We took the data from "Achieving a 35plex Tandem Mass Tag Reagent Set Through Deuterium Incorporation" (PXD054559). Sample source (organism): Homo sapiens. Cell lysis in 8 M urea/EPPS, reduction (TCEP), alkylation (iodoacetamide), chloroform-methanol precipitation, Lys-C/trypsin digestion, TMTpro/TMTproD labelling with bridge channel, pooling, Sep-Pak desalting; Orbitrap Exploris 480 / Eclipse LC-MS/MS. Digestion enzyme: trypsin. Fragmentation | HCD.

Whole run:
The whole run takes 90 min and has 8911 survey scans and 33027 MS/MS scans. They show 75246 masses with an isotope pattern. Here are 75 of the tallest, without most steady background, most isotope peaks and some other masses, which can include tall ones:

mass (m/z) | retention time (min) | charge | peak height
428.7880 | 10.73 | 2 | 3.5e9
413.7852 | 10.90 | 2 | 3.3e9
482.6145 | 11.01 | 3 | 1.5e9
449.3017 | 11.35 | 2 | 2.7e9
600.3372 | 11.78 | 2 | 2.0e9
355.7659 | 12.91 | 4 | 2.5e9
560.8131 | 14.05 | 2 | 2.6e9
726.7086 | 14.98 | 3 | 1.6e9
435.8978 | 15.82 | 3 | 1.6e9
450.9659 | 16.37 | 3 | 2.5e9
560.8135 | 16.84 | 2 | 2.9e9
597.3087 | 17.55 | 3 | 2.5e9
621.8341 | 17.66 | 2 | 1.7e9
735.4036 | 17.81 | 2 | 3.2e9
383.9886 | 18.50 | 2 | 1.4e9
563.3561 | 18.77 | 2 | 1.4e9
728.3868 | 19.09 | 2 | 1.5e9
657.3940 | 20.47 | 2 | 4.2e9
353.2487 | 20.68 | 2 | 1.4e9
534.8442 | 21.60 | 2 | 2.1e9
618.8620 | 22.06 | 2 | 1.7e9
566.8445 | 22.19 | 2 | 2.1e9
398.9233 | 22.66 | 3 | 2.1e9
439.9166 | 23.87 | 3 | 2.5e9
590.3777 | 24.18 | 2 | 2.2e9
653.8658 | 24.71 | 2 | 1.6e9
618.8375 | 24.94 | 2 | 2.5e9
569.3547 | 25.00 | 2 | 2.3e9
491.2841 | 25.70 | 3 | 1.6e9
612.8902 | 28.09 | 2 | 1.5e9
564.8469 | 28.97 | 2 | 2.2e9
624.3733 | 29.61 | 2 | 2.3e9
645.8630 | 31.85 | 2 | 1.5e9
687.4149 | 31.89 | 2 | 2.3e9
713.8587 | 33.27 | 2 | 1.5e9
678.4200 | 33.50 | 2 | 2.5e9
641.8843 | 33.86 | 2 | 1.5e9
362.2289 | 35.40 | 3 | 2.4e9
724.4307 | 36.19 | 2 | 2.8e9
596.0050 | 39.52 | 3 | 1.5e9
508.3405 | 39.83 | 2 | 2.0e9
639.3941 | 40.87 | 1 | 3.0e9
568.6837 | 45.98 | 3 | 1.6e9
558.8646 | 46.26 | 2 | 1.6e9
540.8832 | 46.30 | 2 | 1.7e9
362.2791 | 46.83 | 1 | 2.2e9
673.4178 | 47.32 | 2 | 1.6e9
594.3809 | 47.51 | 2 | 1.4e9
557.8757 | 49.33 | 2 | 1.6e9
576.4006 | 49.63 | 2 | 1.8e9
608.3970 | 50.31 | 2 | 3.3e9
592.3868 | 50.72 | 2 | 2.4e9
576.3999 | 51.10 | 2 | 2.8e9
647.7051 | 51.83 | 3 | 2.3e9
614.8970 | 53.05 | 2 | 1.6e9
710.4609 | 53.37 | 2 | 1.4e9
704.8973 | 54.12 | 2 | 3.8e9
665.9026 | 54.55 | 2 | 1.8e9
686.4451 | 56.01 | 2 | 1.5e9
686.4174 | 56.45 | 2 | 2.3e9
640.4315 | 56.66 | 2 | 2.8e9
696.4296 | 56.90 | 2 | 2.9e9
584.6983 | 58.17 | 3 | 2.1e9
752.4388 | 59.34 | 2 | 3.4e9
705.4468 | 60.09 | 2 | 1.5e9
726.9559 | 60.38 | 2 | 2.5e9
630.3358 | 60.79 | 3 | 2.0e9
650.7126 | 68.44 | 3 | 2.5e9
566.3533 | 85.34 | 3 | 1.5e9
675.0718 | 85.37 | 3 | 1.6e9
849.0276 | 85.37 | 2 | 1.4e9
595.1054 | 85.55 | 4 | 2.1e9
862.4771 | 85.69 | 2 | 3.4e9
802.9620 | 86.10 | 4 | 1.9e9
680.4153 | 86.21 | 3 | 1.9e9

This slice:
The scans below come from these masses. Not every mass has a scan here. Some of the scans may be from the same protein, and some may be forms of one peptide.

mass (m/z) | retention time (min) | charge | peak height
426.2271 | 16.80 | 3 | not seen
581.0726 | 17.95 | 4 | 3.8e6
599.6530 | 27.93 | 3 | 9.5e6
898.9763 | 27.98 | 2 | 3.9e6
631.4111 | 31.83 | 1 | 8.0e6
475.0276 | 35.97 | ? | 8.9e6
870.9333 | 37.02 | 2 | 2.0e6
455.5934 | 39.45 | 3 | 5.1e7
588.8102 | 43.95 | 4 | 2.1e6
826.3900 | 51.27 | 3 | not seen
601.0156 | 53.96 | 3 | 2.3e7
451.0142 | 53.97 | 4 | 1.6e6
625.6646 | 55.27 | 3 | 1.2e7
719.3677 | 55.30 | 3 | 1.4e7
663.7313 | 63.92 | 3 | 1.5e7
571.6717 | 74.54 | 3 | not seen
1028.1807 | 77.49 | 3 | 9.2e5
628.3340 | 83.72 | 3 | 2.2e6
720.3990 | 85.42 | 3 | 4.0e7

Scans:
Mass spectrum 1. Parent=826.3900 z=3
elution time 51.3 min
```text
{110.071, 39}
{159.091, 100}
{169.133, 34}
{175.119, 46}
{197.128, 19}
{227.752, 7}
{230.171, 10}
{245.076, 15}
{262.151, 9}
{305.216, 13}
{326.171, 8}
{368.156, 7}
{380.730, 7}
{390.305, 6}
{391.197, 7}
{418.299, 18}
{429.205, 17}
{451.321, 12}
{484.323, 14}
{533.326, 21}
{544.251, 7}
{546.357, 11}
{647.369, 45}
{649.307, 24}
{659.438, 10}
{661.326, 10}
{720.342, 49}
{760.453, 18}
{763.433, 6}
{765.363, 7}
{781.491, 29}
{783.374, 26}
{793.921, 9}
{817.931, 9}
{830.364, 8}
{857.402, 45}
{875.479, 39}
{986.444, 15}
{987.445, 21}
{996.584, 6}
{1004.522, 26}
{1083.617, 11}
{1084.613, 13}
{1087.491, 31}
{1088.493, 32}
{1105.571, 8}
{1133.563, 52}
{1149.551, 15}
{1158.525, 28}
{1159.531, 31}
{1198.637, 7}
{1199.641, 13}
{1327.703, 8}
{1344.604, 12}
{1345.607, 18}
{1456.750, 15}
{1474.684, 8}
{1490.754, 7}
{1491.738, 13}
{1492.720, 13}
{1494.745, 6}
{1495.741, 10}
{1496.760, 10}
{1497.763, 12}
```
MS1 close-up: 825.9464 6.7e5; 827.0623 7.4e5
Likeliest peptide: (+304.21)-LDNLDEEWATEHAC(+57.02)QVSR, probability 90%
From: Protein odr-4 homolog (ODR4, Q5SWX8)
Interpreted peaks:
* 159.091 = imm(W)
* 1133.563 = b7
* 720.342 = y6
* 175.119 = y1
* 647.369 = b3
* 857.402 = y7
* 110.071 = imm(H)
* 875.479 = b5
* 1088.493 = y9 M+1
* 1159.531 = y10 M+1
* 1087.491 = y9
* 1158.525 = y10
* 1004.522 = b6
* 649.307 = y5
* 533.326 = b2
* 418.299 = b1
* 760.453 = b4
* 1345.607 = y11 M+1
* 429.205 = y7^2+
* 245.076 = internal-DE
* 986.444 = y8
* 1491.738 = b10
* 305.216 = tag ion
* 1344.604 = y11
* 262.151 = y2
* 1474.684 = b10-17
* 1105.571 = a7
* 544.251 = y9^2+
* 368.156 = internal-TEH
* 390.305 = a1

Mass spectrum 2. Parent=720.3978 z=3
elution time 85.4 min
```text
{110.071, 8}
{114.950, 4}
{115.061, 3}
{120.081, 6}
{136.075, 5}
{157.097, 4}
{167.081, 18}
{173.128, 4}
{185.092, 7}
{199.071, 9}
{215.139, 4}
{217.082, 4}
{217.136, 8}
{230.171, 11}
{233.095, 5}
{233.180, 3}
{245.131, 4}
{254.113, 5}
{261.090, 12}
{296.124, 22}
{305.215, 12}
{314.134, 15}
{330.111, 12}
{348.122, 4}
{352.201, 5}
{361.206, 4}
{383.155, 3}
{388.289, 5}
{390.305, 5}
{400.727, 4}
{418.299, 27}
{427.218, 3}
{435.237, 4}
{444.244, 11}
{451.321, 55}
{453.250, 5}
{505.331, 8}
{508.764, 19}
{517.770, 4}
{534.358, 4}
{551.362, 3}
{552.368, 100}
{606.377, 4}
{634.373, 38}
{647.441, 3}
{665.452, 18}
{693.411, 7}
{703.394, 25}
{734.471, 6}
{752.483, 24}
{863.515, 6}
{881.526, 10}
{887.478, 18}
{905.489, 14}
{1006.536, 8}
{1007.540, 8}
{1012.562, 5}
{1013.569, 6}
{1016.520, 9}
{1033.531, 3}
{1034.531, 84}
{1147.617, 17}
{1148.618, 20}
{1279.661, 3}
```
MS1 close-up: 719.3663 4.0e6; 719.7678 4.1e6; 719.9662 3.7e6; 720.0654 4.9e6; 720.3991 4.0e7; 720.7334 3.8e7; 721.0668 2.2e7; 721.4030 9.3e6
Likeliest peptide: (+304.21)-ISESPSEIMESLTK(+304.21), probability 99%
From: E3 ubiquitin-protein ligase HUWE1 (HUWE1, Q7Z6Z7)
Interpreted peaks:
* 552.368 = y2
* 1034.531 = b7
* 451.321 = y1
* 634.373 = b3
* 418.299 = b1
* 703.394 = b4-18
* 752.483 = y4
* 296.124 = internal-ESP-18
* 1148.618 = b8 M+1
* 167.081 = internal-SP-18
* 665.452 = y3
* 887.478 = b6-18
* 1147.617 = b8
* 314.134 = internal-ESP
* 905.489 = b6
* 330.111 = internal-MES-18
* 261.090 = internal-ME
* 305.215 = tag ion
* 881.526 = y5
* 199.071 = internal-SE-18
* 1016.520 = b7-18
* 505.331 = b2
* 1007.540 = a7 M+1
* 217.136 = internal-IM-28
* 1006.536 = a7
* 185.092 = internal-SP
* 863.515 = y5-18
* 734.471 = y4-18
* 233.095 = internal-ME-28
* 390.305 = a1
* 1012.562 = y6
* 534.358 = y2-18
* 215.139 = internal-LT
* 245.131 = internal-IM
* 157.097 = internal-SP-28
* 217.082 = internal-SE
* 348.122 = internal-MES
* 606.377 = a3
* 647.441 = y3-18
* 427.218 = internal-PSEI

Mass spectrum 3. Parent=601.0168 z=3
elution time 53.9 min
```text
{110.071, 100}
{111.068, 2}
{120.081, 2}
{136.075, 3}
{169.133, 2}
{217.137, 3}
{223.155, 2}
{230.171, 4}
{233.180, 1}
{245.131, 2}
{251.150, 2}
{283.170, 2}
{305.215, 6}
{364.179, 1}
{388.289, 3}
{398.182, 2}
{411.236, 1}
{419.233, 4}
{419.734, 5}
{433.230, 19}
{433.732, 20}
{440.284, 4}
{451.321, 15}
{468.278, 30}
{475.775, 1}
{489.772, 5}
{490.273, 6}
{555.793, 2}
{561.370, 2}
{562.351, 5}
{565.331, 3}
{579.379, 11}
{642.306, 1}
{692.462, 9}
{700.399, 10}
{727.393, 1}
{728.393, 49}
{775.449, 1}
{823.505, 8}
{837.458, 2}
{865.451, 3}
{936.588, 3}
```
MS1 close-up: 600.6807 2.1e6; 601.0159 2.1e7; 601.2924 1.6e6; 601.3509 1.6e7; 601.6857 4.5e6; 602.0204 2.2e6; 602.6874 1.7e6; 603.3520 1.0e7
Likeliest peptide: (+304.21)-YPYHLMLQK(+304.21), probability 99%
From: E3 ubiquitin-protein ligase HUWE1 (HUWE1, Q7Z6Z7)
Interpreted peaks:
* 110.071 = imm(H)
* 728.393 = b3
* 468.278 = b1
* 433.732 = b4^2+ M+1
* 433.230 = b4^2+
* 451.321 = y1
* 579.379 = y2
* 700.399 = a3
* 692.462 = y3
* 823.505 = y4
* 305.215 = tag ion
* 489.772 = b5^2+
* 562.351 = y2-17
* 440.284 = a1
* 565.331 = b2
* 865.451 = b4
* 936.588 = y5
* 136.075 = imm(Y)
* 217.137 = internal-LM-28
* 223.155 = internal-HL-28
* 251.150 = internal-HL
* 837.458 = a4
* 561.370 = y2-18
* 245.131 = internal-LM
* 398.182 = internal-PYH
* 642.306 = internal-PYHLM

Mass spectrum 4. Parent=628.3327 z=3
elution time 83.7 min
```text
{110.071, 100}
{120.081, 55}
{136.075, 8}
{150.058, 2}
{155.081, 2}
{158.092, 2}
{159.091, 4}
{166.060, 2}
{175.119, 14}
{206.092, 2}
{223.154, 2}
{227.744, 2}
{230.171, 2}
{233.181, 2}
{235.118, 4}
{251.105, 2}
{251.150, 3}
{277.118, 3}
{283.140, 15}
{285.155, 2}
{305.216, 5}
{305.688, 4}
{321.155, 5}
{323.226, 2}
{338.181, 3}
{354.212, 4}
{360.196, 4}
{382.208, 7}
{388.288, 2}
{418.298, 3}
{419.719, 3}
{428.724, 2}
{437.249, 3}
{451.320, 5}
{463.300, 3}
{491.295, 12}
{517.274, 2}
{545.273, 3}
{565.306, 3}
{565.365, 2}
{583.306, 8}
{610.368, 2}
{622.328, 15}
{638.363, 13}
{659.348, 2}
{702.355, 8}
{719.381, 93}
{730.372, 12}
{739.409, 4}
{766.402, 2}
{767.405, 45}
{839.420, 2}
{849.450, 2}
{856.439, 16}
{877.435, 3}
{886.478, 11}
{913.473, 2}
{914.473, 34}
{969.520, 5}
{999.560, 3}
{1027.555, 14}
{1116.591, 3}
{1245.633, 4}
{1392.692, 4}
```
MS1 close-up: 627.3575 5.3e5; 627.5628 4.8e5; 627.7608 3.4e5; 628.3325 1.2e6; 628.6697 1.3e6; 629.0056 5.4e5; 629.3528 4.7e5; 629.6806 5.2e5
Likeliest peptide: (+304.21)-WFEFLHPGQVYR, probability 99%
From: CST complex subunit CTC1 (CTC1, Q2NKJ3)
Interpreted peaks:
* 110.071 = imm(H)
* 719.381 = y6
* 120.081 = imm(F)
* 767.405 = b3
* 914.473 = b4
* 856.439 = y7
* 622.328 = y5
* 283.140 = internal-PGQ
* 1027.555 = b5
* 175.119 = y1
* 638.363 = b2
* 491.295 = b1
* 886.478 = a4
* 136.075 = imm(Y)
* 702.355 = y6-17
* 382.208 = internal-PGQV
* 305.216 = tag ion
* 969.520 = y8
* 321.155 = y2-17
* 360.196 = y6^2+
* 739.409 = a3
* 1392.692 = y11
* 235.118 = internal-HP
* 159.091 = imm(W)
* 1245.633 = y10
* 1116.591 = y9
* 463.300 = a1
* 999.560 = a5
* 565.306 = y4
* 277.118 = internal-FE
* 437.249 = y3
* 545.273 = internal-PGQVY
* 251.150 = internal-LH
* 338.181 = y2
* 155.081 = internal-PG
* 158.092 = y1-17
* 839.420 = y7-17
* 285.155 = internal-GQV
* 428.724 = y7^2+
* 610.368 = a2
* 223.154 = internal-LH-28

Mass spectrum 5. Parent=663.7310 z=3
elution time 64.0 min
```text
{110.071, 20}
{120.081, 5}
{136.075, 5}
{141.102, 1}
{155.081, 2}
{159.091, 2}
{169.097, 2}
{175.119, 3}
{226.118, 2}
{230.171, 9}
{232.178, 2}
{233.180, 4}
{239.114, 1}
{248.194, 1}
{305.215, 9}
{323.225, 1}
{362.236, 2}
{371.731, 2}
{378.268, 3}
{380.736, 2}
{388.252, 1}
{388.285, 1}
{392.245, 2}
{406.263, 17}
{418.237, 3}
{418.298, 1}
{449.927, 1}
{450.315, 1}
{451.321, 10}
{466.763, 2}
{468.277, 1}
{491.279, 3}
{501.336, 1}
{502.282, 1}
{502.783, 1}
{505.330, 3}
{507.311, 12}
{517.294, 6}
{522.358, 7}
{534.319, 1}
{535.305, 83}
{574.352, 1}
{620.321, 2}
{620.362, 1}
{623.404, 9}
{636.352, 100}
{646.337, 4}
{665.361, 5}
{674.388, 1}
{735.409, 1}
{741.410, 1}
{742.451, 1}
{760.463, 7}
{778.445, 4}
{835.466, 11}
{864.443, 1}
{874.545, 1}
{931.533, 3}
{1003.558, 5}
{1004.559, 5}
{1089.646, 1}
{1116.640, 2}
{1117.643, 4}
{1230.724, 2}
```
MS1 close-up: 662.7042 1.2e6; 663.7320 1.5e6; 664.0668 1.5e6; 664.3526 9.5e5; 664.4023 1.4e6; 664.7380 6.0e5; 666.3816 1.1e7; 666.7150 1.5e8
Likeliest peptide: (+304.21)-SLC(+57.02)LGPALIHTAK(+304.21), probability 99%
From: Succinate dehydrogenase cytochrome b560 subunit, mitochondrial (SDHC, Q99643)
Interpreted peaks:
* 110.071 = imm(H)
* 835.466 = b5
* 451.321 = y1
* 623.404 = y3
* 305.215 = tag ion
* 522.358 = y2
* 760.463 = y4
* 665.361 = b3
* 1004.559 = b7 M+1
* 1003.558 = b7
* 778.445 = b4
* 505.330 = b2
* 380.736 = y4^2+
* 371.731 = y4-18^2+
* 1116.640 = b8
* 392.245 = b1
* 226.118 = internal-GPA
* 742.451 = y4-18

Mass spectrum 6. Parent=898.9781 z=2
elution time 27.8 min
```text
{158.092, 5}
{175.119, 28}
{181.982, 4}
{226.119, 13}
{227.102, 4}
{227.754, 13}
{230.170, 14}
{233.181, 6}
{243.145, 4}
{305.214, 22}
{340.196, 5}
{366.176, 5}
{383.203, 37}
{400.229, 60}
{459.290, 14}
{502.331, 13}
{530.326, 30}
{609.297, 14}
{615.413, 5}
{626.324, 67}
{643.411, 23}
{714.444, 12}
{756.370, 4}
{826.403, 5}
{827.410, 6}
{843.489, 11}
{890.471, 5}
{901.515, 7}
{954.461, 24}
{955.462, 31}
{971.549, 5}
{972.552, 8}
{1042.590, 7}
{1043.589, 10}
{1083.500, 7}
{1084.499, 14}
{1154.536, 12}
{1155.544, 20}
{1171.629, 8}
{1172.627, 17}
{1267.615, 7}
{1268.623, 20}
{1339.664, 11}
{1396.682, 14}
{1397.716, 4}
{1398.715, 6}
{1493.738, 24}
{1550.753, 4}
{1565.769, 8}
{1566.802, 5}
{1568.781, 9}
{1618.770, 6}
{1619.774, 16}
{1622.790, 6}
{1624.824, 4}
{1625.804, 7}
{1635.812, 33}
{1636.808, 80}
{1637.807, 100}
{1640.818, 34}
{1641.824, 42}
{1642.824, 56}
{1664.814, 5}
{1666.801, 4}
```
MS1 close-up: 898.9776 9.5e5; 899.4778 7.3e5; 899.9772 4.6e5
Likeliest peptide: (+304.21)-PGALAEGAAEPEPQR, probability 99%
From: Telomeric repeat-binding factor 2-interacting protein 1 (TERF2IP, Q9NYB0)
Interpreted peaks:
* 626.324 = y5
* 400.229 = y3
* 383.203 = y3-17
* 530.326 = b3
* 175.119 = y1
* 954.461 = y9
* 643.411 = b4
* 305.214 = tag ion
* 609.297 = y5-17
* 459.290 = b2
* 502.331 = a3
* 714.444 = b5
* 1154.536 = y11
* 843.489 = b6
* 1171.629 = b10
* 1083.500 = y10
* 1042.590 = b9
* 1267.615 = y12
* 1398.715 = b12 M+1
* 971.549 = b8
* 890.471 = p-17^2+
* 615.413 = a4
* 158.092 = y1-17
* 826.403 = y7
* 1397.716 = b12

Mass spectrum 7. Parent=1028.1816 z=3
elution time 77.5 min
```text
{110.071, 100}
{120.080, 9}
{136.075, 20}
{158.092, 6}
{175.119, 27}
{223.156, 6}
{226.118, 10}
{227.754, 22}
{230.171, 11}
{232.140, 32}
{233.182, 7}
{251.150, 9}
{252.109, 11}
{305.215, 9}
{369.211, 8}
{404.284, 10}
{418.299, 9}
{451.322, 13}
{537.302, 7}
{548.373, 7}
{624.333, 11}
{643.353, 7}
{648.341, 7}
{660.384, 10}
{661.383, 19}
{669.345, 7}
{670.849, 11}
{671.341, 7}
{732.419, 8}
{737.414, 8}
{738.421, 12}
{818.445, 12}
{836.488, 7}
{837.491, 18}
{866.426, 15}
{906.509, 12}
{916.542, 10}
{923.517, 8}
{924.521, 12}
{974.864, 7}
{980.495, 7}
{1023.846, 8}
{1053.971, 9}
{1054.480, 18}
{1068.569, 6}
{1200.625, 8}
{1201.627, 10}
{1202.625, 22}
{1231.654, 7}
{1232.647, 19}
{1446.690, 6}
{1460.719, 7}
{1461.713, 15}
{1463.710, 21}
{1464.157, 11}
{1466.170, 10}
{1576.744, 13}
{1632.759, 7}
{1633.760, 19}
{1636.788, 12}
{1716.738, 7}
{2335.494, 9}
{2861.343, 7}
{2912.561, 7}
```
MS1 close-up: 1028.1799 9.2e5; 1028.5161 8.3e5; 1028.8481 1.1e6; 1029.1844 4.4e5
Likeliest peptide: (+304.21)-TMSIVSYNHLGN(+0.98)NDGENLSAPLQFR, probability 65% / (+304.21)-TMSIVSYNHLGNNDGEN(+0.98)LSAPLQFR, probability 15% / (+304.21)-TMSIVSYNHLGNN(+0.98)DGENLSAPLQFR, probability 10%
The site of the modification is ambiguous.
From: Inositol-3-phosphate synthase 1 (ISYNA1, Q9NPH2)
Interpreted peaks (first sequence):
* 110.071 = imm(H)
* 175.119 = y1
* 136.075 = imm(Y)
* 818.445 = y7
* 624.333 = b3
* 660.384 = y5
* 1201.627 = b8 M+1
* 305.215 = tag ion
* 120.080 = imm(F)
* 737.414 = b4
* 369.211 = internal-LSAP
* 1200.625 = b8
* 923.517 = b6
* 1632.759 = y15
* 537.302 = b2
* 669.345 = b9^2+
* 1460.719 = y13
* 836.488 = b5
* 643.353 = y5-17
* 1068.569 = b7-18
* 158.092 = y1-17

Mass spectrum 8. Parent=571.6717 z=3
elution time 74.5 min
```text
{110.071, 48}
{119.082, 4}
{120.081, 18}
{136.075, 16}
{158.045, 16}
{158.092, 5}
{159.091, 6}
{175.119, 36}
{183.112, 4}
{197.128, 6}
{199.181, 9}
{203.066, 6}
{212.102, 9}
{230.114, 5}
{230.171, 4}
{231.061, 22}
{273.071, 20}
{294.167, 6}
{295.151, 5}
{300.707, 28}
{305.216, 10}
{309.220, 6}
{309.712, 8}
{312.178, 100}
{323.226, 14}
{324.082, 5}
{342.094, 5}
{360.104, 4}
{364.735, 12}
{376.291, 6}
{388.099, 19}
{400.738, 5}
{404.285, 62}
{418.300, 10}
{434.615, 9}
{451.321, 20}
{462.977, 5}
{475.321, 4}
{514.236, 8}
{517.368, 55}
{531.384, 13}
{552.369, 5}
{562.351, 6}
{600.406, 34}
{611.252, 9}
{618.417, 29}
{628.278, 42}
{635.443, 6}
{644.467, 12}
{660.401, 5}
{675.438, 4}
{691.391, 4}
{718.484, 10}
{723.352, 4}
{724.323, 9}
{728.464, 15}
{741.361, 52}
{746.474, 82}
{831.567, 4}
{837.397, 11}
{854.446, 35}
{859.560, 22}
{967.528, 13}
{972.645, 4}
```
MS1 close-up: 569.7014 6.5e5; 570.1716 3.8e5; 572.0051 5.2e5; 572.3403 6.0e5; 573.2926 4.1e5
Likeliest peptide: (+304.21)-VLTQLLLNSDHR, probability 99%
From: Protein odr-4 homolog (ODR4, Q5SWX8)
Interpreted peaks:
* 312.178 = y2
* 746.474 = b4
* 404.285 = b1
* 517.368 = b2
* 741.361 = y6
* 110.071 = imm(H)
* 628.278 = y5
* 175.119 = y1
* 854.446 = y7
* 600.406 = b3-18
* 618.417 = b3
* 859.560 = b5
* 728.464 = b4-18
* 967.528 = y8
* 305.216 = tag ion
* 611.252 = y5-17
* 212.102 = internal-TQ-18
* 514.236 = y4
* 203.066 = internal-SD
* 294.167 = y2-18
* 376.291 = a1
* 295.151 = y2-17
* 158.092 = y1-17
* 230.114 = internal-TQ
* 972.645 = b6
* 723.352 = y6-18
* 831.567 = a5

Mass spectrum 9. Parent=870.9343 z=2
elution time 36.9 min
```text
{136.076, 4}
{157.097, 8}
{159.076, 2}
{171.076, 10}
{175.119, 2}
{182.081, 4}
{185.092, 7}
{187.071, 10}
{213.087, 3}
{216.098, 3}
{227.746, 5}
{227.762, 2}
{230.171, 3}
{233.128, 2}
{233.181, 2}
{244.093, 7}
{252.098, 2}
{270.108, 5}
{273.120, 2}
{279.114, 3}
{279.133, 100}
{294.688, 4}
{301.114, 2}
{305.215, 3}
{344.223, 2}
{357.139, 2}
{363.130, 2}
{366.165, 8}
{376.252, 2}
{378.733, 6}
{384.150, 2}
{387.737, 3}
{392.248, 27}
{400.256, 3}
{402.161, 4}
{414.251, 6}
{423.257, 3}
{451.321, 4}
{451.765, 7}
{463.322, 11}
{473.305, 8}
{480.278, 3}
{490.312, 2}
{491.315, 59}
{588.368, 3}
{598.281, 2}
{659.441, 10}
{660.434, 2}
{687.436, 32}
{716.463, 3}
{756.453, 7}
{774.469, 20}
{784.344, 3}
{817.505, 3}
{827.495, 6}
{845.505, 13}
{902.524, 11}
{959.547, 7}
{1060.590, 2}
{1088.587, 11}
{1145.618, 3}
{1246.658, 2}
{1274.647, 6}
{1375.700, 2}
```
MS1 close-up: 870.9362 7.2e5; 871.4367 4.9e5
Likeliest peptide: (+304.21)-SVPVSAGGEGETSPY, probability 99%
From: E3 ubiquitin-protein ligase HUWE1 (HUWE1, Q7Z6Z7)
Interpreted peaks:
* 279.133 = y2
* 491.315 = b2
* 687.436 = b4
* 392.248 = b1
* 774.469 = b5
* 845.505 = b6
* 1088.587 = b9
* 902.524 = b7
* 463.322 = a2
* 659.441 = a4
* 187.071 = internal-GE
* 366.165 = y3
* 157.097 = internal-SP-28
* 473.305 = b2-18
* 244.093 = internal-GGE
* 756.453 = b5-18
* 959.547 = b8
* 185.092 = internal-SP
* 1274.647 = b11
* 827.495 = b6-18
* 182.081 = y1
* 136.076 = imm(Y)
* 1145.618 = b10
* 817.505 = a6
* 216.098 = internal-SAG
* 588.368 = b3
* 305.215 = tag ion
* 301.114 = internal-GGEG
* 159.076 = internal-SA
* 273.120 = internal-SAGG
* 1375.700 = b12
* 1060.590 = a9
* 1246.658 = a11

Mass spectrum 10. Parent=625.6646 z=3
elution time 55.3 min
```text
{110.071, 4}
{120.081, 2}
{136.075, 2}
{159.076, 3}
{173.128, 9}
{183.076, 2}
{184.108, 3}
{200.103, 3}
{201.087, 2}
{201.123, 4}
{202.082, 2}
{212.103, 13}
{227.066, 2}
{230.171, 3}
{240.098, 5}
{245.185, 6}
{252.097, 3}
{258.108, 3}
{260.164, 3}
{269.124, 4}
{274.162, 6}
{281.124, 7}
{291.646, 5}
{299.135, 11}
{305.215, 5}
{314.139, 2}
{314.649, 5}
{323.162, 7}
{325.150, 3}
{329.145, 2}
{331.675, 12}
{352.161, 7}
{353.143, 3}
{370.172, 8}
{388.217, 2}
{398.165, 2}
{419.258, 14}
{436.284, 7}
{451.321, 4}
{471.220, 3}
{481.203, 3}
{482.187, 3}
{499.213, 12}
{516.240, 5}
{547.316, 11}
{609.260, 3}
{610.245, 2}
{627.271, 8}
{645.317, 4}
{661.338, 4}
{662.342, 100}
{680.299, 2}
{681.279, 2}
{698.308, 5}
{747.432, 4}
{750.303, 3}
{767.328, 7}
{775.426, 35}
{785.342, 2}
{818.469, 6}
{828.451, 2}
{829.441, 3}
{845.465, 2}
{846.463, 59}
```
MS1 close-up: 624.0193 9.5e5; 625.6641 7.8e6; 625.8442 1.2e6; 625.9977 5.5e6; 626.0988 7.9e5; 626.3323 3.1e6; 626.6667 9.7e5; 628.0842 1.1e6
Likeliest peptide: (+304.21)-NQDLAPNSAEQASIL, probability 90%
From: Interleukin enhancer-binding factor 2 (ILF2, Q12905)
Interpreted peaks:
* 662.342 = b3
* 846.463 = b5
* 775.426 = b4
* 419.258 = b1
* 212.103 = internal-PN
* 499.213 = internal-PNSAE
* 299.135 = internal-PNS
* 547.316 = b2
* 173.128 = internal-SI-28
* 370.172 = internal-APNS
* 627.271 = internal-PNSAEQ
* 281.124 = internal-PNS-18
* 245.185 = y2
* 818.469 = a5
* 240.098 = internal-EQ-18
* 305.215 = tag ion
* 747.432 = a4
* 201.123 = internal-SI
* 645.317 = b3-17
* 184.108 = internal-PN-28
* 258.108 = internal-EQ
* 159.076 = internal-SA
* 200.103 = internal-QA
* 829.441 = b5-17
* 329.145 = internal-AEQ
* 183.076 = internal-AE-18
* 202.082 = internal-NS
* 201.087 = internal-AE
* 828.451 = b5-18

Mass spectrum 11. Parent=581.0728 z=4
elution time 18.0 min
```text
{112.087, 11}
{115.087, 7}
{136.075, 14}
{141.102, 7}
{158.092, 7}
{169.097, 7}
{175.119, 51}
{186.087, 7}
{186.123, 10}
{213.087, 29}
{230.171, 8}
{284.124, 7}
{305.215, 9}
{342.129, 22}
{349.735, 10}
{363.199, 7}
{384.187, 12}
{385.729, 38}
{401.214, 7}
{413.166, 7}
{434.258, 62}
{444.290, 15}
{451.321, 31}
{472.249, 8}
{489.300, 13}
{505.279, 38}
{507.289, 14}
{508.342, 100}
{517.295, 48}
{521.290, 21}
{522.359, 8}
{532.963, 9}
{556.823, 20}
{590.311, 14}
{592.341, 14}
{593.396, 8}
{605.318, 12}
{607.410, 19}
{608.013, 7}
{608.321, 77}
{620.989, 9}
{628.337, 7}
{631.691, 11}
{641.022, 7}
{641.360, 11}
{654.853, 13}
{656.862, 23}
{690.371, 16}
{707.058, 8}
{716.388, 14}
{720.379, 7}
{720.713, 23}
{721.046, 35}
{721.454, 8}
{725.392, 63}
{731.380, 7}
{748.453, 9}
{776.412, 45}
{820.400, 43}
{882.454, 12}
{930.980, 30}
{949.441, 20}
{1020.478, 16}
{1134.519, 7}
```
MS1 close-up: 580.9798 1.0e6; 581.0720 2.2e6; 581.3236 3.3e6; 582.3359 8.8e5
Likeliest peptide: (+304.21)-RPPDTAAVAEQRPGVAPER, probability 99%
From: Zinc finger protein 784 (ZNF784, Q8NCA9)
Interpreted peaks:
* 725.392 = y7
* 175.119 = y1
* 776.412 = y15^2+
* 385.729 = b4^2+
* 505.279 = y9^2+
* 930.980 = y18^2+
* 656.862 = b10^2+
* 556.823 = b8^2+
* 690.371 = y13^2+
* 592.341 = b9^2+
* 716.388 = b18^3+
* 507.289 = b7^2+
* 654.853 = y12^2+
* 384.187 = y3-17
* 605.318 = y11^2+
* 882.454 = y17^2+
* 641.360 = b16^3+ M+1
* 112.087 = imm(R-17)
* 620.989 = y18^3+
* 305.215 = tag ion
* 532.963 = b12^3+
* 472.249 = y4
* 363.199 = y7^2+
* 158.092 = y1-17
* 641.022 = b16^3+
* 401.214 = y3
* 628.337 = y6

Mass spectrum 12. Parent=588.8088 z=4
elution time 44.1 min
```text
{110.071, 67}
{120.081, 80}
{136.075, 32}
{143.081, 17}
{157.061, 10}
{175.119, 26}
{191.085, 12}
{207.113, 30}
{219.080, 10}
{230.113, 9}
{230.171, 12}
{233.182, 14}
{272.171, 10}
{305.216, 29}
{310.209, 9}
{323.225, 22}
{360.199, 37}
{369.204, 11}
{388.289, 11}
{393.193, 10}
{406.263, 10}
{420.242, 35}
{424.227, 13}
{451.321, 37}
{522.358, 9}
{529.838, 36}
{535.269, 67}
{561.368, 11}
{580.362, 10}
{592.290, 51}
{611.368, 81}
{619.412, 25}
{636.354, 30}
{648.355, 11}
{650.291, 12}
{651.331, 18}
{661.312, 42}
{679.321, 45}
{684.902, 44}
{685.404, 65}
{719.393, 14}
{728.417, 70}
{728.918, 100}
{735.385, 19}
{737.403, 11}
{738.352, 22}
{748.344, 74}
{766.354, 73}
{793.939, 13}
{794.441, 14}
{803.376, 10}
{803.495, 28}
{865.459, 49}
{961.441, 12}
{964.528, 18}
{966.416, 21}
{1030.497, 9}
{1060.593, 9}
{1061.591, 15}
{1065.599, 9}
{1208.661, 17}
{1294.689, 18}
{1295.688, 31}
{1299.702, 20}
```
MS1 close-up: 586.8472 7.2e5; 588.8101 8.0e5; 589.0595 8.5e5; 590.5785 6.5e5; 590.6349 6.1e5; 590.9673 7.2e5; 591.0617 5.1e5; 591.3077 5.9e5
Likeliest peptide: (+304.21)-DDGSSMSFYVRPSPAK(+304.21), probability 99%
From: Telomeric repeat-binding factor 2-interacting protein 1 (TERF2IP, Q9NYB0)
Interpreted peaks:
* 728.918 = y10^2+ M+1
* 611.368 = y8^2+
* 120.081 = imm(F)
* 748.344 = b5-18
* 766.354 = b5
* 728.417 = y10^2+
* 535.269 = b2
* 685.404 = y9^2+ M+1
* 592.290 = b3
* 679.321 = b4
* 684.902 = y9^2+
* 661.312 = b4-18
* 451.321 = y1
* 529.838 = y7^2+
* 420.242 = b1
* 136.075 = imm(Y)
* 305.216 = tag ion
* 803.495 = y5
* 619.412 = y3
* 966.416 = b7-18
* 651.331 = a4
* 794.441 = y11^2+ M+1
* 793.939 = y11^2+
* 191.085 = internal-SM-28
* 219.080 = internal-SM
* 522.358 = y2
* 310.209 = y3^2+

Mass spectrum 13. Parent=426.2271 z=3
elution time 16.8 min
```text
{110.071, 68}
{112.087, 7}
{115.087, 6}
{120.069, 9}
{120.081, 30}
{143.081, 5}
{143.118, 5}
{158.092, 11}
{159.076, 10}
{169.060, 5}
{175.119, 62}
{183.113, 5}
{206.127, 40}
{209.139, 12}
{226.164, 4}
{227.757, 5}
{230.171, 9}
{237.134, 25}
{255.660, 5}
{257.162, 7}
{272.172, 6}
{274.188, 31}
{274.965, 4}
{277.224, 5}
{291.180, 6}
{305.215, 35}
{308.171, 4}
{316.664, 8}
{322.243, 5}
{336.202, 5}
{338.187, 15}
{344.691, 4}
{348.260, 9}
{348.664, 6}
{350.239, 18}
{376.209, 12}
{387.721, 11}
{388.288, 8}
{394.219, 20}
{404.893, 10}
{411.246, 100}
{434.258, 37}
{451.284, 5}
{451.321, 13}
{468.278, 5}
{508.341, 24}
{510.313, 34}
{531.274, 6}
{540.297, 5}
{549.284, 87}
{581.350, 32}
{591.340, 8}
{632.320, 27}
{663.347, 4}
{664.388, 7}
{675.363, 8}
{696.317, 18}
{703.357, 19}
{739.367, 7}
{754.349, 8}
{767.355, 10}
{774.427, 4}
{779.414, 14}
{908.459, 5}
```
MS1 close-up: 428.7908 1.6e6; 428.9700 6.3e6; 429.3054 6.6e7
Likeliest peptide: (+304.21)-EDM(+15.99)AVHVR, probability 99%
From: E3 ubiquitin-protein ligase HUWE1 (HUWE1, Q7Z6Z7)
Interpreted peaks:
* 411.246 = y3
* 549.284 = b2
* 110.071 = imm(H)
* 175.119 = y1
* 206.127 = y3^2+
* 434.258 = b1
* 305.215 = tag ion
* 510.313 = y4
* 581.350 = y5
* 274.188 = y2
* 632.320 = b3-64
* 237.134 = internal-VH
* 394.219 = y3-17
* 703.357 = b4-64
* 696.317 = b3
* 779.414 = y7-64
* 209.139 = internal-VH-28
* 158.092 = y1-17
* 404.893 = p-64^3+
* 767.355 = b4
* 664.388 = y6-64
* 257.162 = y2-17
* 112.087 = imm(R-17)
* 531.274 = b2-18
* 291.180 = y5^2+
* 336.202 = internal-VHV
* 255.660 = y4^2+
* 308.171 = internal-AVH

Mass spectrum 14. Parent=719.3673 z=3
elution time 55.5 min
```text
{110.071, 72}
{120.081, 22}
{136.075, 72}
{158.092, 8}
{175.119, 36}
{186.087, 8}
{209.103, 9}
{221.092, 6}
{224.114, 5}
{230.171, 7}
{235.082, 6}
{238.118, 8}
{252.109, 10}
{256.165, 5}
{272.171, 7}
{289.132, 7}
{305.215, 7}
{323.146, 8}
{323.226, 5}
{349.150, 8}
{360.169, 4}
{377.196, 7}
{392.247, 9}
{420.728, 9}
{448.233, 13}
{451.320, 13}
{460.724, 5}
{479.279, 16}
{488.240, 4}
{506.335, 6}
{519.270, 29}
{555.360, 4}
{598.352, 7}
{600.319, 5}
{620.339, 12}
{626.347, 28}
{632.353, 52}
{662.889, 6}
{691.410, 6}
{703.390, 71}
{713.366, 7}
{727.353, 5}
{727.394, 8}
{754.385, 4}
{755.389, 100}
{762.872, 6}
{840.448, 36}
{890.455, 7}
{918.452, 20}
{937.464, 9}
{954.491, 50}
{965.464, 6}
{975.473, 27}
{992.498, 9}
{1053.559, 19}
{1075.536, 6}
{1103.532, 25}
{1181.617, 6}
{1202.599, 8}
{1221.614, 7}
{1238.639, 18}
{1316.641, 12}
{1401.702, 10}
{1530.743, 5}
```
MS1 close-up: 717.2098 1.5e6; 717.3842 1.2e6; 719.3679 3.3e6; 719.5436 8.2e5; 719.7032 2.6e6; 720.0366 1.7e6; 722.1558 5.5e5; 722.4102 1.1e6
Likeliest peptide: (+304.21)-SSFEYGQVNHALAAAMR, probability 99%
From: Gamma-tubulin complex component 2 (TUBGCP2, Q9BSJ2)
Interpreted peaks:
* 755.389 = b4
* 136.075 = imm(Y)
* 110.071 = imm(H)
* 703.390 = y7
* 632.353 = y6
* 954.491 = y9
* 840.448 = y8
* 175.119 = y1
* 519.270 = y5
* 626.347 = b3
* 975.473 = b6
* 1103.532 = b7
* 120.081 = imm(F)
* 918.452 = b5
* 1053.559 = y10
* 1238.639 = y12
* 479.279 = b2
* 448.233 = y4
* 1316.641 = b9
* 252.109 = internal-NH
* 1401.702 = y13
* 392.247 = b1
* 420.728 = y8^2+
* 937.464 = y9-17
* 209.103 = internal-HA
* 1202.599 = b8
* 186.087 = internal-GQ
* 727.394 = a4
* 323.146 = internal-NHA
* 349.150 = internal-YGQ
* 158.092 = y1-17
* 289.132 = y2-17
* 713.366 = p-18^3+
* 890.455 = b14^2+
* 377.196 = y3
* 598.352 = a3
* 1221.614 = y12-17
* 305.215 = tag ion
* 1075.536 = a7
* 1181.617 = y11
* 221.092 = internal-YG
* 762.872 = b11^2+
* 256.165 = internal-ALA
* 1530.743 = y14
* 224.114 = internal-NH-28
* 727.353 = b10^2+
* 360.169 = y3-17

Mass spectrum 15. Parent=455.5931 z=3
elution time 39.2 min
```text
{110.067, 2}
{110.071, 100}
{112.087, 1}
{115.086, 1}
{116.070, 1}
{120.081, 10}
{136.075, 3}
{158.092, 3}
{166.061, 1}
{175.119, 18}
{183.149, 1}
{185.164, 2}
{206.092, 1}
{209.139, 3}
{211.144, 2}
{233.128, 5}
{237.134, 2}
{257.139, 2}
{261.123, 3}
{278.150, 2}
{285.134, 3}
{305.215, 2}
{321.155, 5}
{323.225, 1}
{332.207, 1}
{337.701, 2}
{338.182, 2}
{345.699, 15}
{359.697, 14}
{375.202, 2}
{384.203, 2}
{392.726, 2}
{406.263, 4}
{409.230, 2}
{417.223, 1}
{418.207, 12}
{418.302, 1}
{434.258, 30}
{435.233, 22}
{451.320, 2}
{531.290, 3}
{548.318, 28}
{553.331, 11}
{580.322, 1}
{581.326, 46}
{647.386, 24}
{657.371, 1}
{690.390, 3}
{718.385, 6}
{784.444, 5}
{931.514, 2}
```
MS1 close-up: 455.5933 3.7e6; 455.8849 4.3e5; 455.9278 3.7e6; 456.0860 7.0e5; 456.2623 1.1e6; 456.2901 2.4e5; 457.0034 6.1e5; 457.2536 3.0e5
Likeliest peptide: (+304.21)-EFHVLPYR, probability 99%
From: Protein odr-4 homolog (ODR4, Q5SWX8)
Interpreted peaks:
* 110.071 = imm(H)
* 581.326 = b2
* 434.258 = b1
* 548.318 = y4
* 647.386 = y5
* 435.233 = y3
* 175.119 = y1
* 359.697 = b3^2+
* 418.207 = y3-17
* 553.331 = a2
* 120.081 = imm(F)
* 718.385 = b3
* 233.128 = internal-PY-28
* 784.444 = y6
* 321.155 = y2-17
* 406.263 = a1
* 531.290 = y4-17
* 285.134 = internal-FH
* 261.123 = internal-PY
* 158.092 = y1-17
* 690.390 = a3
* 209.139 = internal-HV-28
* 136.075 = imm(Y)
* 931.514 = y7
* 257.139 = internal-FH-28
* 338.182 = y2
* 392.726 = y6^2+
* 305.215 = tag ion
* 237.134 = internal-HV
* 409.230 = b4^2+
* 211.144 = internal-LP
* 384.203 = internal-FHV
* 112.087 = imm(R-17)
* 183.149 = internal-LP-28
* 417.223 = y3-18

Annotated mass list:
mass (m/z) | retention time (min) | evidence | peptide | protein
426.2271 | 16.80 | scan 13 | (+304.21)-EDM(+15.99)AVHVR | HUWE1
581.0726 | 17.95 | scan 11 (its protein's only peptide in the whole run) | (+304.21)-RPPDTAAVAEQRPGVAPER | ZNF784 (rests on one peptide)
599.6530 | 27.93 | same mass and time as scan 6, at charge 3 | (+304.21)-PGALAEGAAEPEPQR | TERF2IP
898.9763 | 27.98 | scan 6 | (+304.21)-PGALAEGAAEPEPQR | TERF2IP
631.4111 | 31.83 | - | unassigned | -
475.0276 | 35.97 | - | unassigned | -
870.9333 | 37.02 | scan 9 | (+304.21)-SVPVSAGGEGETSPY | HUWE1
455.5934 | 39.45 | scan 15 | (+304.21)-EFHVLPYR | ODR4
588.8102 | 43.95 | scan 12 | (+304.21)-DDGSSMSFYVRPSPAK(+304.21) | TERF2IP
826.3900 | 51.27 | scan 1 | (+304.21)-LDNLDEEWATEHAC(+57.02)QVSR | ODR4
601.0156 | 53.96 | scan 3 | (+304.21)-YPYHLMLQK(+304.21) | HUWE1
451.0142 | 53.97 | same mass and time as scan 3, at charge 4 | (+304.21)-YPYHLMLQK(+304.21) | HUWE1
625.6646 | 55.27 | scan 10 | (+304.21)-NQDLAPNSAEQASIL | ILF2
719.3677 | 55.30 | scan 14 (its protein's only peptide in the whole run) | (+304.21)-SSFEYGQVNHALAAAMR | TUBGCP2 (rests on one peptide)
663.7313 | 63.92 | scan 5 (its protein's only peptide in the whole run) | (+304.21)-SLC(+57.02)LGPALIHTAK(+304.21) | SDHC (rests on one peptide)
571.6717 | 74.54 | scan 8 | (+304.21)-VLTQLLLNSDHR | ODR4
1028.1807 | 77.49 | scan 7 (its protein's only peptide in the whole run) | (+304.21)-TMSIVSYNHLGN(+0.98)NDGENLSAPLQFR (site uncertain) | ISYNA1 (rests on one peptide)
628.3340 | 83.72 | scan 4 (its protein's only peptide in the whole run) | (+304.21)-WFEFLHPGQVYR | CTC1 (rests on one peptide)
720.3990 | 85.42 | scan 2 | (+304.21)-ISESPSEIMESLTK(+304.21) | HUWE1

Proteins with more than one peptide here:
- Scans 1, 8 and 15: 3 peptides of Protein odr-4 homolog (ODR4, Q5SWX8). These scans cover residues 64-81, 256-267 and 338-345 of its 454 residues.
- Scans 2, 3, 9 and 13: 4 peptides of E3 ubiquitin-protein ligase HUWE1 (HUWE1, Q7Z6Z7). These scans cover residues 232-245, 1148-1156, 3410-3424 and 4015-4022 of its 4374 residues.
- Scans 6 and 12: 2 peptides of Telomeric repeat-binding factor 2-interacting protein 1 (TERF2IP, Q9NYB0). These scans cover residues 24-39 and 115-129 of its 399 residues.